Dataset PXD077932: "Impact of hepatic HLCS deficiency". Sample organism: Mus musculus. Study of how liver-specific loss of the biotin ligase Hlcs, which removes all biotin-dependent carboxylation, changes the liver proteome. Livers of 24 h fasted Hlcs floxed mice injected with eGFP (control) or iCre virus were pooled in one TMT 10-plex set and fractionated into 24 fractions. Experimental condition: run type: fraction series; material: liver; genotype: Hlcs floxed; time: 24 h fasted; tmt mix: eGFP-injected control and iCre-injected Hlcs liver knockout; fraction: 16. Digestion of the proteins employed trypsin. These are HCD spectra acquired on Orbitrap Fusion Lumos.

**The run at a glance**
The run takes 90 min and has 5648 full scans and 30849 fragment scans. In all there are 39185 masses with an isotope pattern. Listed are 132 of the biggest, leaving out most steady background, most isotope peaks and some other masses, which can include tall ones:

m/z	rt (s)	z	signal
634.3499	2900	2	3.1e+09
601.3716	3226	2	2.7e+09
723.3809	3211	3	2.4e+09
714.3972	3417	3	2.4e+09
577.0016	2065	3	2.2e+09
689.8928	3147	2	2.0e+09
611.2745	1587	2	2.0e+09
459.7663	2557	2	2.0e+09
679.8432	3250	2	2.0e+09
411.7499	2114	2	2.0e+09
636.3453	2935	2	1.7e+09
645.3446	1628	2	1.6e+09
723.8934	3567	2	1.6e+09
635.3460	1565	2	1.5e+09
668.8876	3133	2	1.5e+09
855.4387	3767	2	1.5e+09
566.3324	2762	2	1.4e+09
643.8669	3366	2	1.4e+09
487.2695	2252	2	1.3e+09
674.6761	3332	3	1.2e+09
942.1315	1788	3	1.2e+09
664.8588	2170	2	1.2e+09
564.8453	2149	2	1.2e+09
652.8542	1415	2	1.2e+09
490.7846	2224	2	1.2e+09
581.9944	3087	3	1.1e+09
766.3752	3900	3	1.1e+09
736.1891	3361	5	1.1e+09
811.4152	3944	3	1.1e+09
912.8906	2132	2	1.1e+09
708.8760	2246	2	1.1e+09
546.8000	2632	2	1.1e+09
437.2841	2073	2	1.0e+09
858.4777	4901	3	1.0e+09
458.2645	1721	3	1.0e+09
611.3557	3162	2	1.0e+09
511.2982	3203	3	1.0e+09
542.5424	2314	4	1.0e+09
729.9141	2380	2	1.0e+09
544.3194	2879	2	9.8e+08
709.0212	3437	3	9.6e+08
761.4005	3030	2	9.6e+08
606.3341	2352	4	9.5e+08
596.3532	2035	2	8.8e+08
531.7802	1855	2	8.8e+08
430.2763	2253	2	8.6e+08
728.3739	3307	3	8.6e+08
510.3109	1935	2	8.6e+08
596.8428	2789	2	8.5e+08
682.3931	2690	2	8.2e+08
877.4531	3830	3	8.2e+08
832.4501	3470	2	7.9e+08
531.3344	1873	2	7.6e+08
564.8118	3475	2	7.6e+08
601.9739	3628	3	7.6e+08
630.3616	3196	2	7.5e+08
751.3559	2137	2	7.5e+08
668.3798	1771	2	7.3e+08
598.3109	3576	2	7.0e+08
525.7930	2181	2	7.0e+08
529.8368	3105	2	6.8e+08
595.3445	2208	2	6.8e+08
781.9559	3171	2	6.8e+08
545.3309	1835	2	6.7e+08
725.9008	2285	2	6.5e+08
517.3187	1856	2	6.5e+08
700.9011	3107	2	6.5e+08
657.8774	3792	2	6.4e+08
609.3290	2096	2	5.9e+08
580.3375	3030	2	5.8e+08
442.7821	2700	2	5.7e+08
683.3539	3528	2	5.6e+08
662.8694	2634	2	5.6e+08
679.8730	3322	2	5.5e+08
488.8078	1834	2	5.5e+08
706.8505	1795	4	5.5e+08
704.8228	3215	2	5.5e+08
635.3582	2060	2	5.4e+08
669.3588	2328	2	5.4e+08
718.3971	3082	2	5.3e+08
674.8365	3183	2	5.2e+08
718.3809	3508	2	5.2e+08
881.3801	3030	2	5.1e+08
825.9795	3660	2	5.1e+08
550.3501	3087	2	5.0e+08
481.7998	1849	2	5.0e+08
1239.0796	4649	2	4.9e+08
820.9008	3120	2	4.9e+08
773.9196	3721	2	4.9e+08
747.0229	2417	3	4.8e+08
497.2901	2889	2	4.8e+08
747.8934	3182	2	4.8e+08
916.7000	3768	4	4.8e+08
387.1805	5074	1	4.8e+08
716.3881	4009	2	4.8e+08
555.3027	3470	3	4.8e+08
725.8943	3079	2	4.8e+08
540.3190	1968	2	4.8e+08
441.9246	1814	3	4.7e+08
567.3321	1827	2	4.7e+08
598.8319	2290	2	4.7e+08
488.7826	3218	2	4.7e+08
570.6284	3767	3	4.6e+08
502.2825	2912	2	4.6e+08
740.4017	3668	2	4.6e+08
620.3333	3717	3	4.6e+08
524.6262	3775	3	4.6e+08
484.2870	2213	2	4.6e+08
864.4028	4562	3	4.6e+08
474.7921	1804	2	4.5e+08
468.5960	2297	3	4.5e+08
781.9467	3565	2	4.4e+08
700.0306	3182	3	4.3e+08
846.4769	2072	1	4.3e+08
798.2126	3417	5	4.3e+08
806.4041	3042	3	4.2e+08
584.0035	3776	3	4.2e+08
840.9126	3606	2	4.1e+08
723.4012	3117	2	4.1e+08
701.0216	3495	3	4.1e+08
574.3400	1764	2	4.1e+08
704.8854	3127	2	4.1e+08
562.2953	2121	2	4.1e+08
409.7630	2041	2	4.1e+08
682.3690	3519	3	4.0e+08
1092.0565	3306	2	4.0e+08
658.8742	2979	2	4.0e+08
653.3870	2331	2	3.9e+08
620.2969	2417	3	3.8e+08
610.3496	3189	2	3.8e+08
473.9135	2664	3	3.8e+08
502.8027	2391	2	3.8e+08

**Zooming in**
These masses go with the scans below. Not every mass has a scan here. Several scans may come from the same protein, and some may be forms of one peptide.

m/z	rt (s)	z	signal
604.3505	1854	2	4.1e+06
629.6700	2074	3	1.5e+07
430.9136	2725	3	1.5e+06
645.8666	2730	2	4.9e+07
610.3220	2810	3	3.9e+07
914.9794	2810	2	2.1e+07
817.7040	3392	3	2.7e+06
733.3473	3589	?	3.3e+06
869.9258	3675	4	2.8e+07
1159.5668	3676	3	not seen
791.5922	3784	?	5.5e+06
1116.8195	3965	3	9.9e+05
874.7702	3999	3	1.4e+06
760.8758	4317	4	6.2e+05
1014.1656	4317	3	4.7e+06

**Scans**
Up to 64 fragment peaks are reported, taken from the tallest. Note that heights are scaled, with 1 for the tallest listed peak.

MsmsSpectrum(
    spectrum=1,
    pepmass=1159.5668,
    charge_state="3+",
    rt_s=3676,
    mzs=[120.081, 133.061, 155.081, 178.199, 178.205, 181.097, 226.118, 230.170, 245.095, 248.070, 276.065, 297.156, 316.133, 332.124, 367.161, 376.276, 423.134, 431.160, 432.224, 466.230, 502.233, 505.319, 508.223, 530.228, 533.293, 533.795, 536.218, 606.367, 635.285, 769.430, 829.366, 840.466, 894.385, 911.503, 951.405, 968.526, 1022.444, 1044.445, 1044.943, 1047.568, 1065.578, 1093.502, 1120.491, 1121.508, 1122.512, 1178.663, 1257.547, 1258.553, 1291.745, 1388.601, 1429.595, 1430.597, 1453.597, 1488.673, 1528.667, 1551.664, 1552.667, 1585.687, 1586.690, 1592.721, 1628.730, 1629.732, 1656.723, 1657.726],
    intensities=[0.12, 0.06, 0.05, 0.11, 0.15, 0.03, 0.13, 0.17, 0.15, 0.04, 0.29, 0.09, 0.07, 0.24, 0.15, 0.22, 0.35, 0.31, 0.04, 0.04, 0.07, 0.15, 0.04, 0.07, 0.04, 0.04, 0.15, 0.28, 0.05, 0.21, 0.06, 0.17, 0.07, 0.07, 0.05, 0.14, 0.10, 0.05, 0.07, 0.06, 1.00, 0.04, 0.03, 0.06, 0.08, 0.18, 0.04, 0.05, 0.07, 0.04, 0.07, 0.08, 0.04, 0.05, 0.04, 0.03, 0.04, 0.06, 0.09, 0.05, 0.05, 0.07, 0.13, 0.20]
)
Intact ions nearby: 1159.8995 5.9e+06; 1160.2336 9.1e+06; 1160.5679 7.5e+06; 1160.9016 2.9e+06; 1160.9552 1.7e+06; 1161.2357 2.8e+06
Proposed sequence: DC[Carbamidomethyl]FIVYQGHHGDVGAPM[Oxidation]ADVILPGAAYTEK[TMT6plex] (confidence 0.95)
Protein: NADH-ubiquinone oxidoreductase 75 kDa subunit, mitochondrial (Ndufs1, Q91VD9)
Fragment assignments: 120.08 -> imm. F, 155.08 -> int(PG), 226.12 -> int(GAP), 230.17 -> cleaved tag, 245.10 -> int(PM[Oxidation]), 248.07 -> a2, 276.07 -> b2, 297.16 -> int(PGAA), 316.13 -> int(APM[Oxidation]), 376.28 -> y1, 423.13 -> b3, 431.16 -> int(PM[Oxidation]AD), 505.32 -> y2, 508.22 -> a4, 530.23 -> int(PM[Oxidation]ADV), 533.29 -> y8++, 533.80 -> y8++ M+1, 536.22 -> b4, 606.37 -> y3, 635.29 -> b5, 769.43 -> y4, 840.47 -> y5, 911.50 -> y6, 968.53 -> y7, 1047.57 -> y8-H2O, 1065.58 -> y8, 1120.49 -> b9, 1178.66 -> y9, 1257.55 -> b10, 1258.55 -> b10 M+1, 1291.75 -> y10, 1429.60 -> b12, 1430.60 -> b12 M+1, 1528.67 -> b13, 1585.69 -> b14, 1586.69 -> b14 M+1, 1628.73 -> a15, 1629.73 -> a15 M+1, 1656.72 -> b15, 1657.73 -> b15 M+1

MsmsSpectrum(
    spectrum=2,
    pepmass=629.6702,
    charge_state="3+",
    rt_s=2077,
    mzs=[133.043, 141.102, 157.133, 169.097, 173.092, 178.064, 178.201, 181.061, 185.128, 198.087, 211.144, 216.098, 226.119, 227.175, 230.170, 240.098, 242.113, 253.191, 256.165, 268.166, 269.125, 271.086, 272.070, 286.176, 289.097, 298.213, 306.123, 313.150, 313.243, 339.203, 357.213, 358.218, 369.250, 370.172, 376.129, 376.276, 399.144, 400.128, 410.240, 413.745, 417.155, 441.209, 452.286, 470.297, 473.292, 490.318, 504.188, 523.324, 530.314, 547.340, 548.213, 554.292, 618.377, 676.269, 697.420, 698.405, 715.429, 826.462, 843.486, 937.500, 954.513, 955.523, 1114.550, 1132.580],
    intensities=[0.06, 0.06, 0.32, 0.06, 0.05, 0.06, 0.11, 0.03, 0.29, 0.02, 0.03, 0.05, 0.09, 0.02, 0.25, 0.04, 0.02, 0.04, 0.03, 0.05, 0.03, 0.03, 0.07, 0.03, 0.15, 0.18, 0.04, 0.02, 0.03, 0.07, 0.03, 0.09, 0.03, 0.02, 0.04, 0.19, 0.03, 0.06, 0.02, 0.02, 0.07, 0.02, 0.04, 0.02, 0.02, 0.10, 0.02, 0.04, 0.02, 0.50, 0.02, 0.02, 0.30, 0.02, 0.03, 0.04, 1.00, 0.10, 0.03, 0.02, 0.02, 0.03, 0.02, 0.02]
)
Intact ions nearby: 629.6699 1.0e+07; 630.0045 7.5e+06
Proposed sequence: ALLATASQC[Carbamidomethyl]QQPAGNK[TMT6plex] (confidence 0.99)
Protein: Adenylyl cyclase-associated protein 1 (Cap1, P40124)
Fragment assignments: 133.04 -> imm. C(cam), 141.10 -> int(PA-CO), 157.13 -> a2, 169.10 -> int(PA), 173.09 -> int(AT), 185.13 -> b2, 198.09 -> int(SQ-H2O), 216.10 -> int(SQ), 226.12 -> int(QP), 227.18 -> int(LL), 230.17 -> cleaved tag, 268.17 -> int(LAT-H2O), 286.18 -> int(LAT), 289.10 -> int(QC[Carbamidomethyl]), 298.21 -> b3, 357.21 -> int(LATA), 358.22 -> y5++, 369.25 -> b4, 376.13 -> int(SQC[Carbamidomethyl]), 376.28 -> y1, 417.16 -> int(QC[Carbamidomethyl]Q), 452.29 -> b5-H2O, 470.30 -> b5, 473.29 -> y2-NH3, 490.32 -> y2, 504.19 -> int(SQC[Carbamidomethyl]Q), 523.32 -> b6-H2O, 530.31 -> y3-NH3, 547.34 -> y3, 618.38 -> y4, 698.41 -> y5-NH3, 715.43 -> y5, 826.46 -> y6-NH3, 843.49 -> y6, 954.51 -> y7-NH3, 1114.55 -> y8-NH3

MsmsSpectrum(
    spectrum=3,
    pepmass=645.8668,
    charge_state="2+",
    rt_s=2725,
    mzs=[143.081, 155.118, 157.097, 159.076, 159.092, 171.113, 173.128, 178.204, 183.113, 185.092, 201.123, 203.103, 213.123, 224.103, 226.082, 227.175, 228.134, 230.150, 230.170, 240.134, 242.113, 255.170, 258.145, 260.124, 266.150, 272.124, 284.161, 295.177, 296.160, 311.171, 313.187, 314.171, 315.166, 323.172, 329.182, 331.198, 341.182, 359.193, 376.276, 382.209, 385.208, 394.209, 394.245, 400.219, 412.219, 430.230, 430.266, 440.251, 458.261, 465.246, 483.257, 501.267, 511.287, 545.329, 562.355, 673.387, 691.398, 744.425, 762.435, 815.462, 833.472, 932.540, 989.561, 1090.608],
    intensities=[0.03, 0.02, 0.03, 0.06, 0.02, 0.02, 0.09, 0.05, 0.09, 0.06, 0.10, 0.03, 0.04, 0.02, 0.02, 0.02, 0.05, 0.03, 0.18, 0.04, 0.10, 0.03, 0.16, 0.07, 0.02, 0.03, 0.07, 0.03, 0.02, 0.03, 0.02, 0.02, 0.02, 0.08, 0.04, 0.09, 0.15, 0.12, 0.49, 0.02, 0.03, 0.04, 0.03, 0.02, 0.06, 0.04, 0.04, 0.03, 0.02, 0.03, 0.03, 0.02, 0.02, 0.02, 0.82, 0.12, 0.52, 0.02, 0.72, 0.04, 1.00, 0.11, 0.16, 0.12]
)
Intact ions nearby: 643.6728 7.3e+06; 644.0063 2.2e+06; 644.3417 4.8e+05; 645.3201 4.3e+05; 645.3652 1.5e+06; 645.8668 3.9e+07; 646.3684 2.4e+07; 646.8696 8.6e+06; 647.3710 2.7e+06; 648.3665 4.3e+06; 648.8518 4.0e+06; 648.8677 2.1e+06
Proposed sequence: VTTGVAAEWK[TMT6plex] (confidence 0.99)
Protein: NADH-ubiquinone oxidoreductase 75 kDa subunit, mitochondrial (Ndufs1, Q91VD9)
Fragment assignments: 143.08 -> int(AA), 157.10 -> int(GV), 159.08 -> int(TG), 159.09 -> imm. W, 171.11 -> int(VA), 173.13 -> a2, 183.11 -> b2-H2O, 185.09 -> int(TT-H2O), 201.12 -> b2, 203.10 -> int(TT), 228.13 -> int(GVA), 230.17 -> cleaved tag, 240.13 -> int(TGV-H2O), 242.11 -> int(TTG-H2O), 258.15 -> int(TGV), 260.12 -> int(TTG), 272.12 -> int(AAE), 284.16 -> b3-H2O, 329.18 -> int(TGVA), 331.20 -> a4, 341.18 -> b4-H2O, 359.19 -> b4, 376.28 -> y1, 430.27 -> a5, 440.25 -> b5-H2O, 458.26 -> b5, 511.29 -> b6-H2O, 545.33 -> y2-NH3, 562.36 -> y2, 673.39 -> y3-H2O, 691.40 -> y3, 744.43 -> y4-H2O, 762.44 -> y4, 815.46 -> y5-H2O, 833.47 -> y5, 932.54 -> y6, 989.56 -> y7, 1090.61 -> y8

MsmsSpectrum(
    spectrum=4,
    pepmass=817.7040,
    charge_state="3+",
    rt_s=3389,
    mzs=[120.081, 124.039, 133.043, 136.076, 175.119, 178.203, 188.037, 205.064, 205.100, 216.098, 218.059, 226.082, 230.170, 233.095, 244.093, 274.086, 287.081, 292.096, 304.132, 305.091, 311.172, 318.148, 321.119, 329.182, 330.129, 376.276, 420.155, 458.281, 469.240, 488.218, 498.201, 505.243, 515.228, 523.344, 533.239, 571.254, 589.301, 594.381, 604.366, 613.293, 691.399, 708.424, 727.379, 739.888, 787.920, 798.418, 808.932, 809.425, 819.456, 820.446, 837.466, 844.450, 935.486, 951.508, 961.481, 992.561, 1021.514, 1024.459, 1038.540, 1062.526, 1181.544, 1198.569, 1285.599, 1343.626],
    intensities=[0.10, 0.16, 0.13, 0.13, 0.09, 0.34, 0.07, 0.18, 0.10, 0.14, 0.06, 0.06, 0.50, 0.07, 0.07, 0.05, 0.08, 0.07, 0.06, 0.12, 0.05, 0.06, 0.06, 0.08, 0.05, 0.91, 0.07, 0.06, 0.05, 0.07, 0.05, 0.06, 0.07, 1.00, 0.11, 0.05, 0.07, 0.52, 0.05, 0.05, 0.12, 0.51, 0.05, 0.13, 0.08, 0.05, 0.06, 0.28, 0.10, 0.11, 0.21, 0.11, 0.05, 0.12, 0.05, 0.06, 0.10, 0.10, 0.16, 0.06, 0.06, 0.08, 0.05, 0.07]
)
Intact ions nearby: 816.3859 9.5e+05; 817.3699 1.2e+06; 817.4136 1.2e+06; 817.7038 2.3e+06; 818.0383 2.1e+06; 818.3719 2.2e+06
Proposed sequence: GM[Oxidation]SQLITMAC[Carbamidomethyl]GSC[Carbamidomethyl]SNENAFK[TMT6plex] (confidence 0.99)
Protein: 4-aminobutyrate aminotransferase, mitochondrial (Abat, P61922)
Fragment assignments: 120.08 -> imm. F, 133.04 -> imm. C(cam), 205.06 -> b2, 205.10 -> int(TM-CO), 216.10 -> int(SQ), 218.06 -> int(C[Carbamidomethyl]G), 226.08 -> int(NE-H2O), 230.17 -> cleaved tag, 233.10 -> int(TM), 244.09 -> int(NE), 274.09 -> b3-H2O, 287.08 -> int(C[Carbamidomethyl]GS-H2O), 292.10 -> b3, 304.13 -> int(TMA), 305.09 -> int(C[Carbamidomethyl]GS), 311.17 -> int(SQL-H2O), 329.18 -> int(SQL), 376.28 -> y1, 420.16 -> b4, 469.24 -> b5-CH4SO, 505.24 -> a5, 515.23 -> b5-H2O, 523.34 -> y2, 533.24 -> b5, 594.38 -> y3, 691.40 -> y4-NH3, 708.42 -> y4, 819.46 -> y5-H2O, 820.45 -> y5-NH3, 837.47 -> y5, 951.51 -> y6, 1021.51 -> y7-NH3, 1038.54 -> y7, 1181.54 -> y8-NH3, 1198.57 -> y8, 1285.60 -> y9

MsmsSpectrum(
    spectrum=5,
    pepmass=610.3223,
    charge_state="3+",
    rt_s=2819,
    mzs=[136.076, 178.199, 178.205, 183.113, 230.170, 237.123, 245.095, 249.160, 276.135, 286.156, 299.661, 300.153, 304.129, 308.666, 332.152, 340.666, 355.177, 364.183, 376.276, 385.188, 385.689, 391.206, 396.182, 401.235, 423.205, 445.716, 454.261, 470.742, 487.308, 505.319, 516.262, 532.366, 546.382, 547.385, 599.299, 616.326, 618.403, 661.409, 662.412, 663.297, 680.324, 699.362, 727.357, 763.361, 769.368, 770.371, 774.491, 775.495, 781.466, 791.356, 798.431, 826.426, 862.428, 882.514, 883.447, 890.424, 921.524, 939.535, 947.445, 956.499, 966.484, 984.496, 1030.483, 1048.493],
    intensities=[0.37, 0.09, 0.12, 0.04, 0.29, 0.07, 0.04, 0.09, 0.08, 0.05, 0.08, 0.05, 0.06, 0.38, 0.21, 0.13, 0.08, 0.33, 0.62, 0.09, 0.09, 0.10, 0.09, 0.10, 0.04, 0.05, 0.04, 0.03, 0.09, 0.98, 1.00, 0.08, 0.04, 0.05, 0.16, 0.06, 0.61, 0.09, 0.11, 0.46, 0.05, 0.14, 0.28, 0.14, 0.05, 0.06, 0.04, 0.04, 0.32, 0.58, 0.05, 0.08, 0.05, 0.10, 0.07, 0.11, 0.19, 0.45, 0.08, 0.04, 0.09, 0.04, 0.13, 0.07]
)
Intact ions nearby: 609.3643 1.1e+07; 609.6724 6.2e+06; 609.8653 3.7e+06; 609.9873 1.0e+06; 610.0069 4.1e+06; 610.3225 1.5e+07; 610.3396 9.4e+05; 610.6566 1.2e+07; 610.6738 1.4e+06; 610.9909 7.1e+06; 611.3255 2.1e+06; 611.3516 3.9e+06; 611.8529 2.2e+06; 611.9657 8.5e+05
Proposed sequence: [TMT6plex]-GNDM[Oxidation]QVGTYIEK[TMT6plex] (confidence 0.99)
Protein: NADH-ubiquinone oxidoreductase 75 kDa subunit, mitochondrial (Ndufs1, Q91VD9)
Fragment assignments: 136.08 -> imm. Y, 230.17 -> cleaved tag, 376.28 -> y1, 401.24 -> b2, 487.31 -> y2-H2O, 505.32 -> y2, 516.26 -> b3, 599.30 -> b4-CH4SO, 618.40 -> y3, 663.30 -> b4, 727.36 -> b5-CH4SO, 763.36 -> a5, 781.47 -> y4, 791.36 -> b5, 826.43 -> b6-CH4SO, 862.43 -> a6, 882.51 -> y5, 883.45 -> b7-CH4SO, 890.42 -> b6, 921.52 -> y6-H2O, 939.54 -> y6, 947.45 -> b7, 984.50 -> b8-CH4SO, 1030.48 -> b8-H2O, 1048.49 -> b8

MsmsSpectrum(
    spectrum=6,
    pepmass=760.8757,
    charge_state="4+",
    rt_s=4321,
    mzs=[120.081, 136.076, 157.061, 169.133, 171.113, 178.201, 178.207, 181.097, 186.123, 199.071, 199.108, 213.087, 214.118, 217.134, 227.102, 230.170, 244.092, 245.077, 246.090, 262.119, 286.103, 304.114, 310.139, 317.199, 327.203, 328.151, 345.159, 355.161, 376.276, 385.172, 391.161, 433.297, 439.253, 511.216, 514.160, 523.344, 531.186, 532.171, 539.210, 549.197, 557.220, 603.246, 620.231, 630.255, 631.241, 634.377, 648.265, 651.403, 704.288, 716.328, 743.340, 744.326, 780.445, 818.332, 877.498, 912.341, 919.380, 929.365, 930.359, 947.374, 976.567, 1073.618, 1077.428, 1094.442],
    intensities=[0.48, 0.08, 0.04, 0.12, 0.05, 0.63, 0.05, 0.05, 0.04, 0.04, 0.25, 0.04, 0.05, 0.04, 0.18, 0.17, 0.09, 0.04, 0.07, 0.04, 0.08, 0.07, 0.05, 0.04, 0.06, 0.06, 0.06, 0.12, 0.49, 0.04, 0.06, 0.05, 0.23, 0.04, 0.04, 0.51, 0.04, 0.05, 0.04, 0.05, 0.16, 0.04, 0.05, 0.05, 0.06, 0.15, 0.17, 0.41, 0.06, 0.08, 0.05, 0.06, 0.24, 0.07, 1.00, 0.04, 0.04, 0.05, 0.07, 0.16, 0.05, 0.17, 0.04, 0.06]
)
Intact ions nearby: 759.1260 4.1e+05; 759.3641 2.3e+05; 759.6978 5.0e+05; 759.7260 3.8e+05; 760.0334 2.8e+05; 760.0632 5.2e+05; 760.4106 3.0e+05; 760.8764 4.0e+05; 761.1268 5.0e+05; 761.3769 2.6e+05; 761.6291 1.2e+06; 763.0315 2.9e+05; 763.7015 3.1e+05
Proposed sequence: SSEMNVLIPTEGGDFNEFPVPEQFK[TMT6plex] (confidence 0.90)
Protein: Adenylyl cyclase-associated protein 1 (Cap1, P40124)
Fragment assignments: 120.08 -> imm. F, 157.06 -> b2-H2O, 171.11 -> int(PT-CO), 181.10 -> int(PT-H2O), 186.12 -> int(NV-CO), 199.11 -> int(PT), 214.12 -> int(NV), 227.10 -> int(PE), 230.17 -> cleaved tag, 244.09 -> int(NE), 246.09 -> int(MN), 262.12 -> int(FN), 286.10 -> b3-H2O, 304.11 -> b3, 310.14 -> int(PTE-H2O), 327.20 -> int(NVL), 328.15 -> int(PTE), 345.16 -> int(MNV), 355.16 -> int(PEQ), 376.28 -> y1, 385.17 -> int(PTEG), 391.16 -> int(FNE), 439.25 -> y5++, 523.34 -> y2, 531.19 -> b5-H2O, 532.17 -> b5-NH3, 549.20 -> b5, 557.22 -> int(PTEGGD), 630.26 -> b6-H2O, 631.24 -> b6-NH3, 634.38 -> y3-NH3, 648.27 -> b6, 651.40 -> y3, 743.34 -> b7-H2O, 744.33 -> b7-NH3, 780.45 -> y4, 877.50 -> y5, 976.57 -> y6, 1073.62 -> y7

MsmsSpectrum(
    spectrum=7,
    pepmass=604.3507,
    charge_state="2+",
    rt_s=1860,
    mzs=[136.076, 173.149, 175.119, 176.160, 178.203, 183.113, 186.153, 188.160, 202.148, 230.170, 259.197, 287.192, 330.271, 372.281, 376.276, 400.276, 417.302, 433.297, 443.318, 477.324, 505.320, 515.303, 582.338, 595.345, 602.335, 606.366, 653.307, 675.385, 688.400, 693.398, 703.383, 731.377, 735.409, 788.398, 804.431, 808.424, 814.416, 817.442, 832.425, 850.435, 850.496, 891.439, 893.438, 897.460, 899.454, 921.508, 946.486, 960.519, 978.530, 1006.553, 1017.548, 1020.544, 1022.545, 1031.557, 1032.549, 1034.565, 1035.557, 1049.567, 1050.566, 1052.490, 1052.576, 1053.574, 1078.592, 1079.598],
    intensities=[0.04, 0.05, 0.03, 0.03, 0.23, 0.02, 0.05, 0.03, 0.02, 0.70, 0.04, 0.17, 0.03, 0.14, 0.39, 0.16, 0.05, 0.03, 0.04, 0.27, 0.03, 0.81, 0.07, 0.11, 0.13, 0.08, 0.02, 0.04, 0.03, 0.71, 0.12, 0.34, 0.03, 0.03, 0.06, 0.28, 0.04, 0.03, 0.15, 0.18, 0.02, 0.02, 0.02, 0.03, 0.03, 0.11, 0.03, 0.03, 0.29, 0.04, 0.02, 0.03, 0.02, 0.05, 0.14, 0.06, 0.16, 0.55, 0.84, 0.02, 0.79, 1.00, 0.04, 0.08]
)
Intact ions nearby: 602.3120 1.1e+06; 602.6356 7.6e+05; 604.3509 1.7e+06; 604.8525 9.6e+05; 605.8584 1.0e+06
Proposed sequence: [TMT6plex]-GLDSETK[TMT6plex] (confidence 0.99)
Protein: M-phase phosphoprotein 6 (Mphosph6, Q9D1Q1)
Fragment assignments: 230.17 -> cleaved tag, 259.20 -> a1, 287.19 -> b1, 372.28 -> a2, 376.28 -> y1, 400.28 -> b2, 477.32 -> y2, 515.30 -> b3, 595.35 -> precursor-H2O++, 602.34 -> b4, 606.37 -> y3, 675.39 -> y4-H2O, 693.40 -> y4, 703.38 -> a5, 731.38 -> b5, 804.43 -> a6, 808.42 -> y5, 814.42 -> b6-H2O, 832.43 -> b6, 921.51 -> y6

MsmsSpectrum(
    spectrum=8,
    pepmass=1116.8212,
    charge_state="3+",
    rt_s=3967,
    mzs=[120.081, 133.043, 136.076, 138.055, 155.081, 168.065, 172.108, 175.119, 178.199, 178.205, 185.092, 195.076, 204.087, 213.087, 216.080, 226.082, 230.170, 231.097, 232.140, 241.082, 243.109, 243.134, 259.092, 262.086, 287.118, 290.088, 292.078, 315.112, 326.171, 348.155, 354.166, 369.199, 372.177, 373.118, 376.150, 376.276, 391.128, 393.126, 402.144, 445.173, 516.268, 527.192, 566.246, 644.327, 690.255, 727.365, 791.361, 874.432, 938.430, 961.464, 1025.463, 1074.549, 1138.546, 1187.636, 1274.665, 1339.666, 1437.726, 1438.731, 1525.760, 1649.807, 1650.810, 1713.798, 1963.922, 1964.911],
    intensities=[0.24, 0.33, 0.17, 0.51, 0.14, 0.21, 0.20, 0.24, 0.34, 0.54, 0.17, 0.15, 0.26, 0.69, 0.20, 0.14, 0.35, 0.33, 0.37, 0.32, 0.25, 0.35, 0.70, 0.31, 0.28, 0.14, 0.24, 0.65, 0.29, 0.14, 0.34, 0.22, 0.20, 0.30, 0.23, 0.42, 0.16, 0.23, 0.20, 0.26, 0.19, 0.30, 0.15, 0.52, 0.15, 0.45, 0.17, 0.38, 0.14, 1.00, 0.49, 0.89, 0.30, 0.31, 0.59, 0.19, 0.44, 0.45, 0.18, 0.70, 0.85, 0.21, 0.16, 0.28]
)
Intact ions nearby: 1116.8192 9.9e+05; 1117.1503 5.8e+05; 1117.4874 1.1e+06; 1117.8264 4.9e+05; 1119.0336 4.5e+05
Proposed sequence: EELETC[Carbamidomethyl]MVNQSPGC[Carbamidomethyl]PDYSILSFM[Oxidation]GAFHGR (confidence 0.90)
Protein: 4-aminobutyrate aminotransferase, mitochondrial (Abat, P61922)
Fragment assignments: 120.08 -> imm. F, 133.04 -> imm. C(cam), 136.08 -> imm. Y, 175.12 -> y1, 231.10 -> a2, 232.14 -> y2, 241.08 -> b2-H2O, 259.09 -> b2, 315.11 -> int(PGC[Carbamidomethyl]), 354.17 -> b3-H2O, 369.20 -> y3, 372.18 -> b3, 373.12 -> int(C[Carbamidomethyl]PD), 376.15 -> int(PDY), 391.13 -> int(ETC[Carbamidomethyl]), 393.13 -> int(TC[Carbamidomethyl]M), 402.14 -> int(SPGC[Carbamidomethyl]), 516.27 -> y4, 527.19 -> int(PGC[Carbamidomethyl]PD), 644.33 -> y6, 690.26 -> int(PGC[Carbamidomethyl]PDY), 727.37 -> y7-CH4SO, 791.36 -> y7, 874.43 -> y8-CH4SO, 938.43 -> y8, 961.46 -> y9-CH4SO, 1025.46 -> y9, 1074.55 -> y10-CH4SO, 1138.55 -> y10, 1187.64 -> y11-CH4SO, 1274.67 -> y12-CH4SO, 1437.73 -> y13-CH4SO, 1438.73 -> y13-CH4SO M+1, 1649.81 -> y15-CH4SO, 1650.81 -> y15-CH4SO M+1, 1713.80 -> y15, 1963.92 -> y18-CH4SO, 1964.91 -> y18-CH4SO M+1

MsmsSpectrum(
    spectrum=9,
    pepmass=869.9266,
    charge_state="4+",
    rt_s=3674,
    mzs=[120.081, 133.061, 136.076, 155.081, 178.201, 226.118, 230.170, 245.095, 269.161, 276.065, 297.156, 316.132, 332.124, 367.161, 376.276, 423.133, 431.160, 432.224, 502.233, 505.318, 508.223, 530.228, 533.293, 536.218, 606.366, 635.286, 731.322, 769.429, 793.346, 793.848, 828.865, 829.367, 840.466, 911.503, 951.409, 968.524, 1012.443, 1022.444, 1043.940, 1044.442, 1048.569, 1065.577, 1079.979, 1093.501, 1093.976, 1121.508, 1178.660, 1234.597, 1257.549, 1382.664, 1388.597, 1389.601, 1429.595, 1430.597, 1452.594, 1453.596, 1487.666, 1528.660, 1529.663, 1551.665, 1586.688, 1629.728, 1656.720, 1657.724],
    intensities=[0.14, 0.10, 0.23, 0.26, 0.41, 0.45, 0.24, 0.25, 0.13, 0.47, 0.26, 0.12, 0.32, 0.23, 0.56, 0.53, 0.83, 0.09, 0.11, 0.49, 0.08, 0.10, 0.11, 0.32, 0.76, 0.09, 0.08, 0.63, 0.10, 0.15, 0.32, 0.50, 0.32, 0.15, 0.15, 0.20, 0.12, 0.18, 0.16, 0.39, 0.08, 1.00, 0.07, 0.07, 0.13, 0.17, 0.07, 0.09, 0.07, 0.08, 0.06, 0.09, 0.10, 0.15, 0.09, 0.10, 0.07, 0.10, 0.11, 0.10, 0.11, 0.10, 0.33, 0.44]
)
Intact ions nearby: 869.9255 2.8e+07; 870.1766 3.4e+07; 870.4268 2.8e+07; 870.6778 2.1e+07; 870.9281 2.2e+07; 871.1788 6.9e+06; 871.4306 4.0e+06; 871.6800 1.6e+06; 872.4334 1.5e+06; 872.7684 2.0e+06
The same neutral mass as scan 1, in a different charge state and at about the same time. Shared peaks include that scan's y3, y4, y5, y6, y7, y8, y8++ and y9.
Proposed sequence: DC[Carbamidomethyl]FIVYQGHHGDVGAPM[Oxidation]ADVILPGAAYTEK[TMT6plex] (confidence 0.95)
Protein: NADH-ubiquinone oxidoreductase 75 kDa subunit, mitochondrial (Ndufs1, Q91VD9)
Fragment assignments: 120.08 -> imm. F, 136.08 -> imm. Y, 155.08 -> int(PG), 226.12 -> int(GAP), 230.17 -> cleaved tag, 245.10 -> int(PM[Oxidation]), 276.07 -> b2, 297.16 -> int(PGAA), 316.13 -> int(APM[Oxidation]), 376.28 -> y1, 423.13 -> b3, 431.16 -> int(PM[Oxidation]AD), 505.32 -> y2, 508.22 -> a4, 530.23 -> int(PM[Oxidation]ADV), 533.29 -> y8++, 536.22 -> b4, 606.37 -> y3, 635.29 -> b5, 769.43 -> y4, 793.35 -> b14++, 793.85 -> b14++ M+1, 828.87 -> b15++, 829.37 -> b15++ M+1, 840.47 -> y5, 911.50 -> y6, 968.52 -> y7, 1043.94 -> b19++, 1044.44 -> b19++ M+1, 1065.58 -> y8, 1178.66 -> y9, 1257.55 -> b10, 1429.60 -> b12, 1430.60 -> b12 M+1, 1528.66 -> b13, 1529.66 -> b13 M+1, 1656.72 -> b15, 1657.72 -> b15 M+1

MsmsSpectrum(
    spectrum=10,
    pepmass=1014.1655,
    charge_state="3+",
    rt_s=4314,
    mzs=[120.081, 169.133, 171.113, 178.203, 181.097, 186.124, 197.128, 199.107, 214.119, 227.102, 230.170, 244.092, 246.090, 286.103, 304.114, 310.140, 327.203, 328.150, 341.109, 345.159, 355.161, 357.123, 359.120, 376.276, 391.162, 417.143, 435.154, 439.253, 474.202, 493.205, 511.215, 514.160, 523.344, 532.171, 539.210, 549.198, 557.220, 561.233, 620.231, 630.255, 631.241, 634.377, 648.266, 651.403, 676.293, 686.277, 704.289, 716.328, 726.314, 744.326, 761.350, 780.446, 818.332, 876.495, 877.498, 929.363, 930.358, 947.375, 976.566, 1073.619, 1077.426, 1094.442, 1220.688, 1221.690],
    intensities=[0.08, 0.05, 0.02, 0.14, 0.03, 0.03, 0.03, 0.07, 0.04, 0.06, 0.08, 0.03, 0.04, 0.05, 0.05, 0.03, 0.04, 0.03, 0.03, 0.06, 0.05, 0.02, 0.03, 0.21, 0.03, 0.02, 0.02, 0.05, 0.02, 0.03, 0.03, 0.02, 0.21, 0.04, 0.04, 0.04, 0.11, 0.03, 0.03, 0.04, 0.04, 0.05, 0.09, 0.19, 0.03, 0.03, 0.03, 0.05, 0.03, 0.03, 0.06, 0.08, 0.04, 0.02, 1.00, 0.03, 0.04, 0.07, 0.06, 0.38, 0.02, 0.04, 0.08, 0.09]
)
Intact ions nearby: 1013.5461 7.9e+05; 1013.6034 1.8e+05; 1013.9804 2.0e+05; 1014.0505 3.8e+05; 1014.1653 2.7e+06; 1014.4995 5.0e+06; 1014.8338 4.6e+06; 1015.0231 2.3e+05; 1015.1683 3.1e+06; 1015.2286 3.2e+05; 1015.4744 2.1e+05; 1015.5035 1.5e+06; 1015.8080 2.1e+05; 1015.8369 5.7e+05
Same neutral mass as scan 6, at another charge and at about the same time. Shared peaks include that scan's y1, y2, y3, y4, y5, y5++, y6 and y7.
Proposed sequence: SSEMNVLIPTEGGDFNEFPVPEQFK[TMT6plex] (confidence 0.99)
Protein: Adenylyl cyclase-associated protein 1 (Cap1, P40124)
Fragment assignments: 120.08 -> imm. F, 169.13 -> int(PV-CO), 171.11 -> int(PT-CO), 181.10 -> int(PT-H2O), 186.12 -> int(NV-CO), 197.13 -> int(PV), 199.11 -> int(PT), 214.12 -> int(NV), 227.10 -> int(PE), 230.17 -> cleaved tag, 244.09 -> int(NE), 246.09 -> int(MN), 286.10 -> b3-H2O, 304.11 -> b3, 310.14 -> int(PTE-H2O), 327.20 -> int(NVL), 328.15 -> int(PTE), 345.16 -> int(MNV), 355.16 -> int(PEQ), 359.12 -> int(EGGD), 376.28 -> y1, 391.16 -> int(FNE), 417.14 -> b4-H2O, 435.15 -> b4, 439.25 -> y5++, 474.20 -> int(EMNV), 523.34 -> y2, 532.17 -> b5-NH3, 549.20 -> b5, 557.22 -> int(PTEGGD), 630.26 -> b6-H2O, 631.24 -> b6-NH3, 634.38 -> y3-NH3, 648.27 -> b6, 651.40 -> y3, 744.33 -> b7-NH3, 761.35 -> b7, 780.45 -> y4, 877.50 -> y5, 976.57 -> y6, 1073.62 -> y7, 1220.69 -> y8, 1221.69 -> y8 M+1

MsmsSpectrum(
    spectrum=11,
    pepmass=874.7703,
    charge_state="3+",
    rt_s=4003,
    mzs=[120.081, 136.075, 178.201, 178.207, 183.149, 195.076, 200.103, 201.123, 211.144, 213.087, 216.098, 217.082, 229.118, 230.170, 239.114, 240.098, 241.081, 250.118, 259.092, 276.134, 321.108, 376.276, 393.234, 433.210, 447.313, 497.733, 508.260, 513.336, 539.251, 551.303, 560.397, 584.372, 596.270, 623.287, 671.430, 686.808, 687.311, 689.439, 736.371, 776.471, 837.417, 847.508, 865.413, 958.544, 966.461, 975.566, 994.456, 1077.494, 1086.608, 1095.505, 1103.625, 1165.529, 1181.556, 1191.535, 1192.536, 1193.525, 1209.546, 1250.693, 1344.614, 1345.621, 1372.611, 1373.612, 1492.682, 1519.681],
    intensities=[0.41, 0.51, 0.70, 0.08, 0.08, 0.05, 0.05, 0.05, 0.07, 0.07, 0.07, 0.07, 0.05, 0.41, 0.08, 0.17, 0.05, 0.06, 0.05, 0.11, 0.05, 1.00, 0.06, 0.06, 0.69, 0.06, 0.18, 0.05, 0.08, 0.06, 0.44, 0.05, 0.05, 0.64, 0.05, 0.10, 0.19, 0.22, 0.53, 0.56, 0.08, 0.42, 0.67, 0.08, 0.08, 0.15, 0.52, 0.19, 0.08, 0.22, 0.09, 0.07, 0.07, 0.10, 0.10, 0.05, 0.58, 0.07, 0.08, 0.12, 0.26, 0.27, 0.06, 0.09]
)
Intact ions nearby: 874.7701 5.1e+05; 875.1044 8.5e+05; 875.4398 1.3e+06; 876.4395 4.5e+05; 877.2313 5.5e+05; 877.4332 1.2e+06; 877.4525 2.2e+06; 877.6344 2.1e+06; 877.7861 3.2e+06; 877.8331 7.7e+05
Proposed sequence: [TMT6plex]-YDDIEETNYFQQASELAK[TMT6plex] (confidence 0.99)
Protein: NADH-ubiquinone oxidoreductase 75 kDa subunit, mitochondrial (Ndufs1, Q91VD9)
Fragment assignments: 120.08 -> imm. F, 136.08 -> imm. Y, 200.10 -> int(QA), 201.12 -> int(DI-CO), 216.10 -> int(TN), 217.08 -> int(SE), 229.12 -> int(DI), 230.17 -> cleaved tag, 241.08 -> int(EE-H2O), 259.09 -> int(EE), 276.13 -> int(FQ), 376.28 -> y1, 393.23 -> b1, 447.31 -> y2, 508.26 -> b2, 560.40 -> y3, 623.29 -> b3, 671.43 -> y4-H2O, 689.44 -> y4, 736.37 -> b4, 776.47 -> y5, 837.42 -> a5, 847.51 -> y6, 865.41 -> b5, 958.54 -> y7-NH3, 966.46 -> a6, 975.57 -> y7, 994.46 -> b6, 1077.49 -> b7-H2O, 1086.61 -> y8-NH3, 1095.51 -> b7, 1103.63 -> y8, 1181.56 -> a8, 1191.54 -> b8-H2O, 1192.54 -> b8-H2O M+1, 1209.55 -> b8, 1250.69 -> y9, 1344.61 -> a9, 1345.62 -> a9 M+1, 1372.61 -> b9, 1373.61 -> b9 M+1, 1519.68 -> b10

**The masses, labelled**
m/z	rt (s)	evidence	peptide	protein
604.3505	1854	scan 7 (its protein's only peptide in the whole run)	[TMT6plex]-GLDSETK[TMT6plex]	Mphosph6 (rests on one peptide)
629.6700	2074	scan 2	ALLATASQC[Carbamidomethyl]QQPAGNK[TMT6plex]	Cap1
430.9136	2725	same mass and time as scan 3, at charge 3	VTTGVAAEWK[TMT6plex]	Ndufs1
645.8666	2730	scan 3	VTTGVAAEWK[TMT6plex]	Ndufs1
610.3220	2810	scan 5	[TMT6plex]-GNDM[Oxidation]QVGTYIEK[TMT6plex]	Ndufs1
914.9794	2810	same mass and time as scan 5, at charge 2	[TMT6plex]-GNDM[Oxidation]QVGTYIEK[TMT6plex]	Ndufs1
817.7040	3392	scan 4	GM[Oxidation]SQLITMAC[Carbamidomethyl]GSC[Carbamidomethyl]SNENAFK[TMT6plex]	Abat
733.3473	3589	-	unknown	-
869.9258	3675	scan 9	DC[Carbamidomethyl]FIVYQGHHGDVGAPM[Oxidation]ADVILPGAAYTEK[TMT6plex]	Ndufs1
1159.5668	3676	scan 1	DC[Carbamidomethyl]FIVYQGHHGDVGAPM[Oxidation]ADVILPGAAYTEK[TMT6plex]	Ndufs1
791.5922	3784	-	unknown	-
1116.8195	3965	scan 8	EELETC[Carbamidomethyl]MVNQSPGC[Carbamidomethyl]PDYSILSFM[Oxidation]GAFHGR	Abat
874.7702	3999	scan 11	[TMT6plex]-YDDIEETNYFQQASELAK[TMT6plex]	Ndufs1
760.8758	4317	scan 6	SSEMNVLIPTEGGDFNEFPVPEQFK[TMT6plex]	Cap1
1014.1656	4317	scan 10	SSEMNVLIPTEGGDFNEFPVPEQFK[TMT6plex]	Cap1

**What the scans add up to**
- Scans 1, 3, 5, 9 and 11: 4 peptides of NADH-ubiquinone oxidoreductase 75 kDa subunit, mitochondrial (Ndufs1, Q91VD9). These scans cover residues 201-212, 502-511, 563-592 and 656-673 of its 727 residues.
- Scans 2, 6 and 10: 2 peptides of Adenylyl cyclase-associated protein 1 (Cap1, P40124). These scans cover residues 84-99 and 433-457 of its 474 residues.
- Scans 4 and 8: 2 peptides of 4-aminobutyrate aminotransferase, mitochondrial (Abat, P61922). These scans cover residues 154-173 and 192-220 of its 500 residues.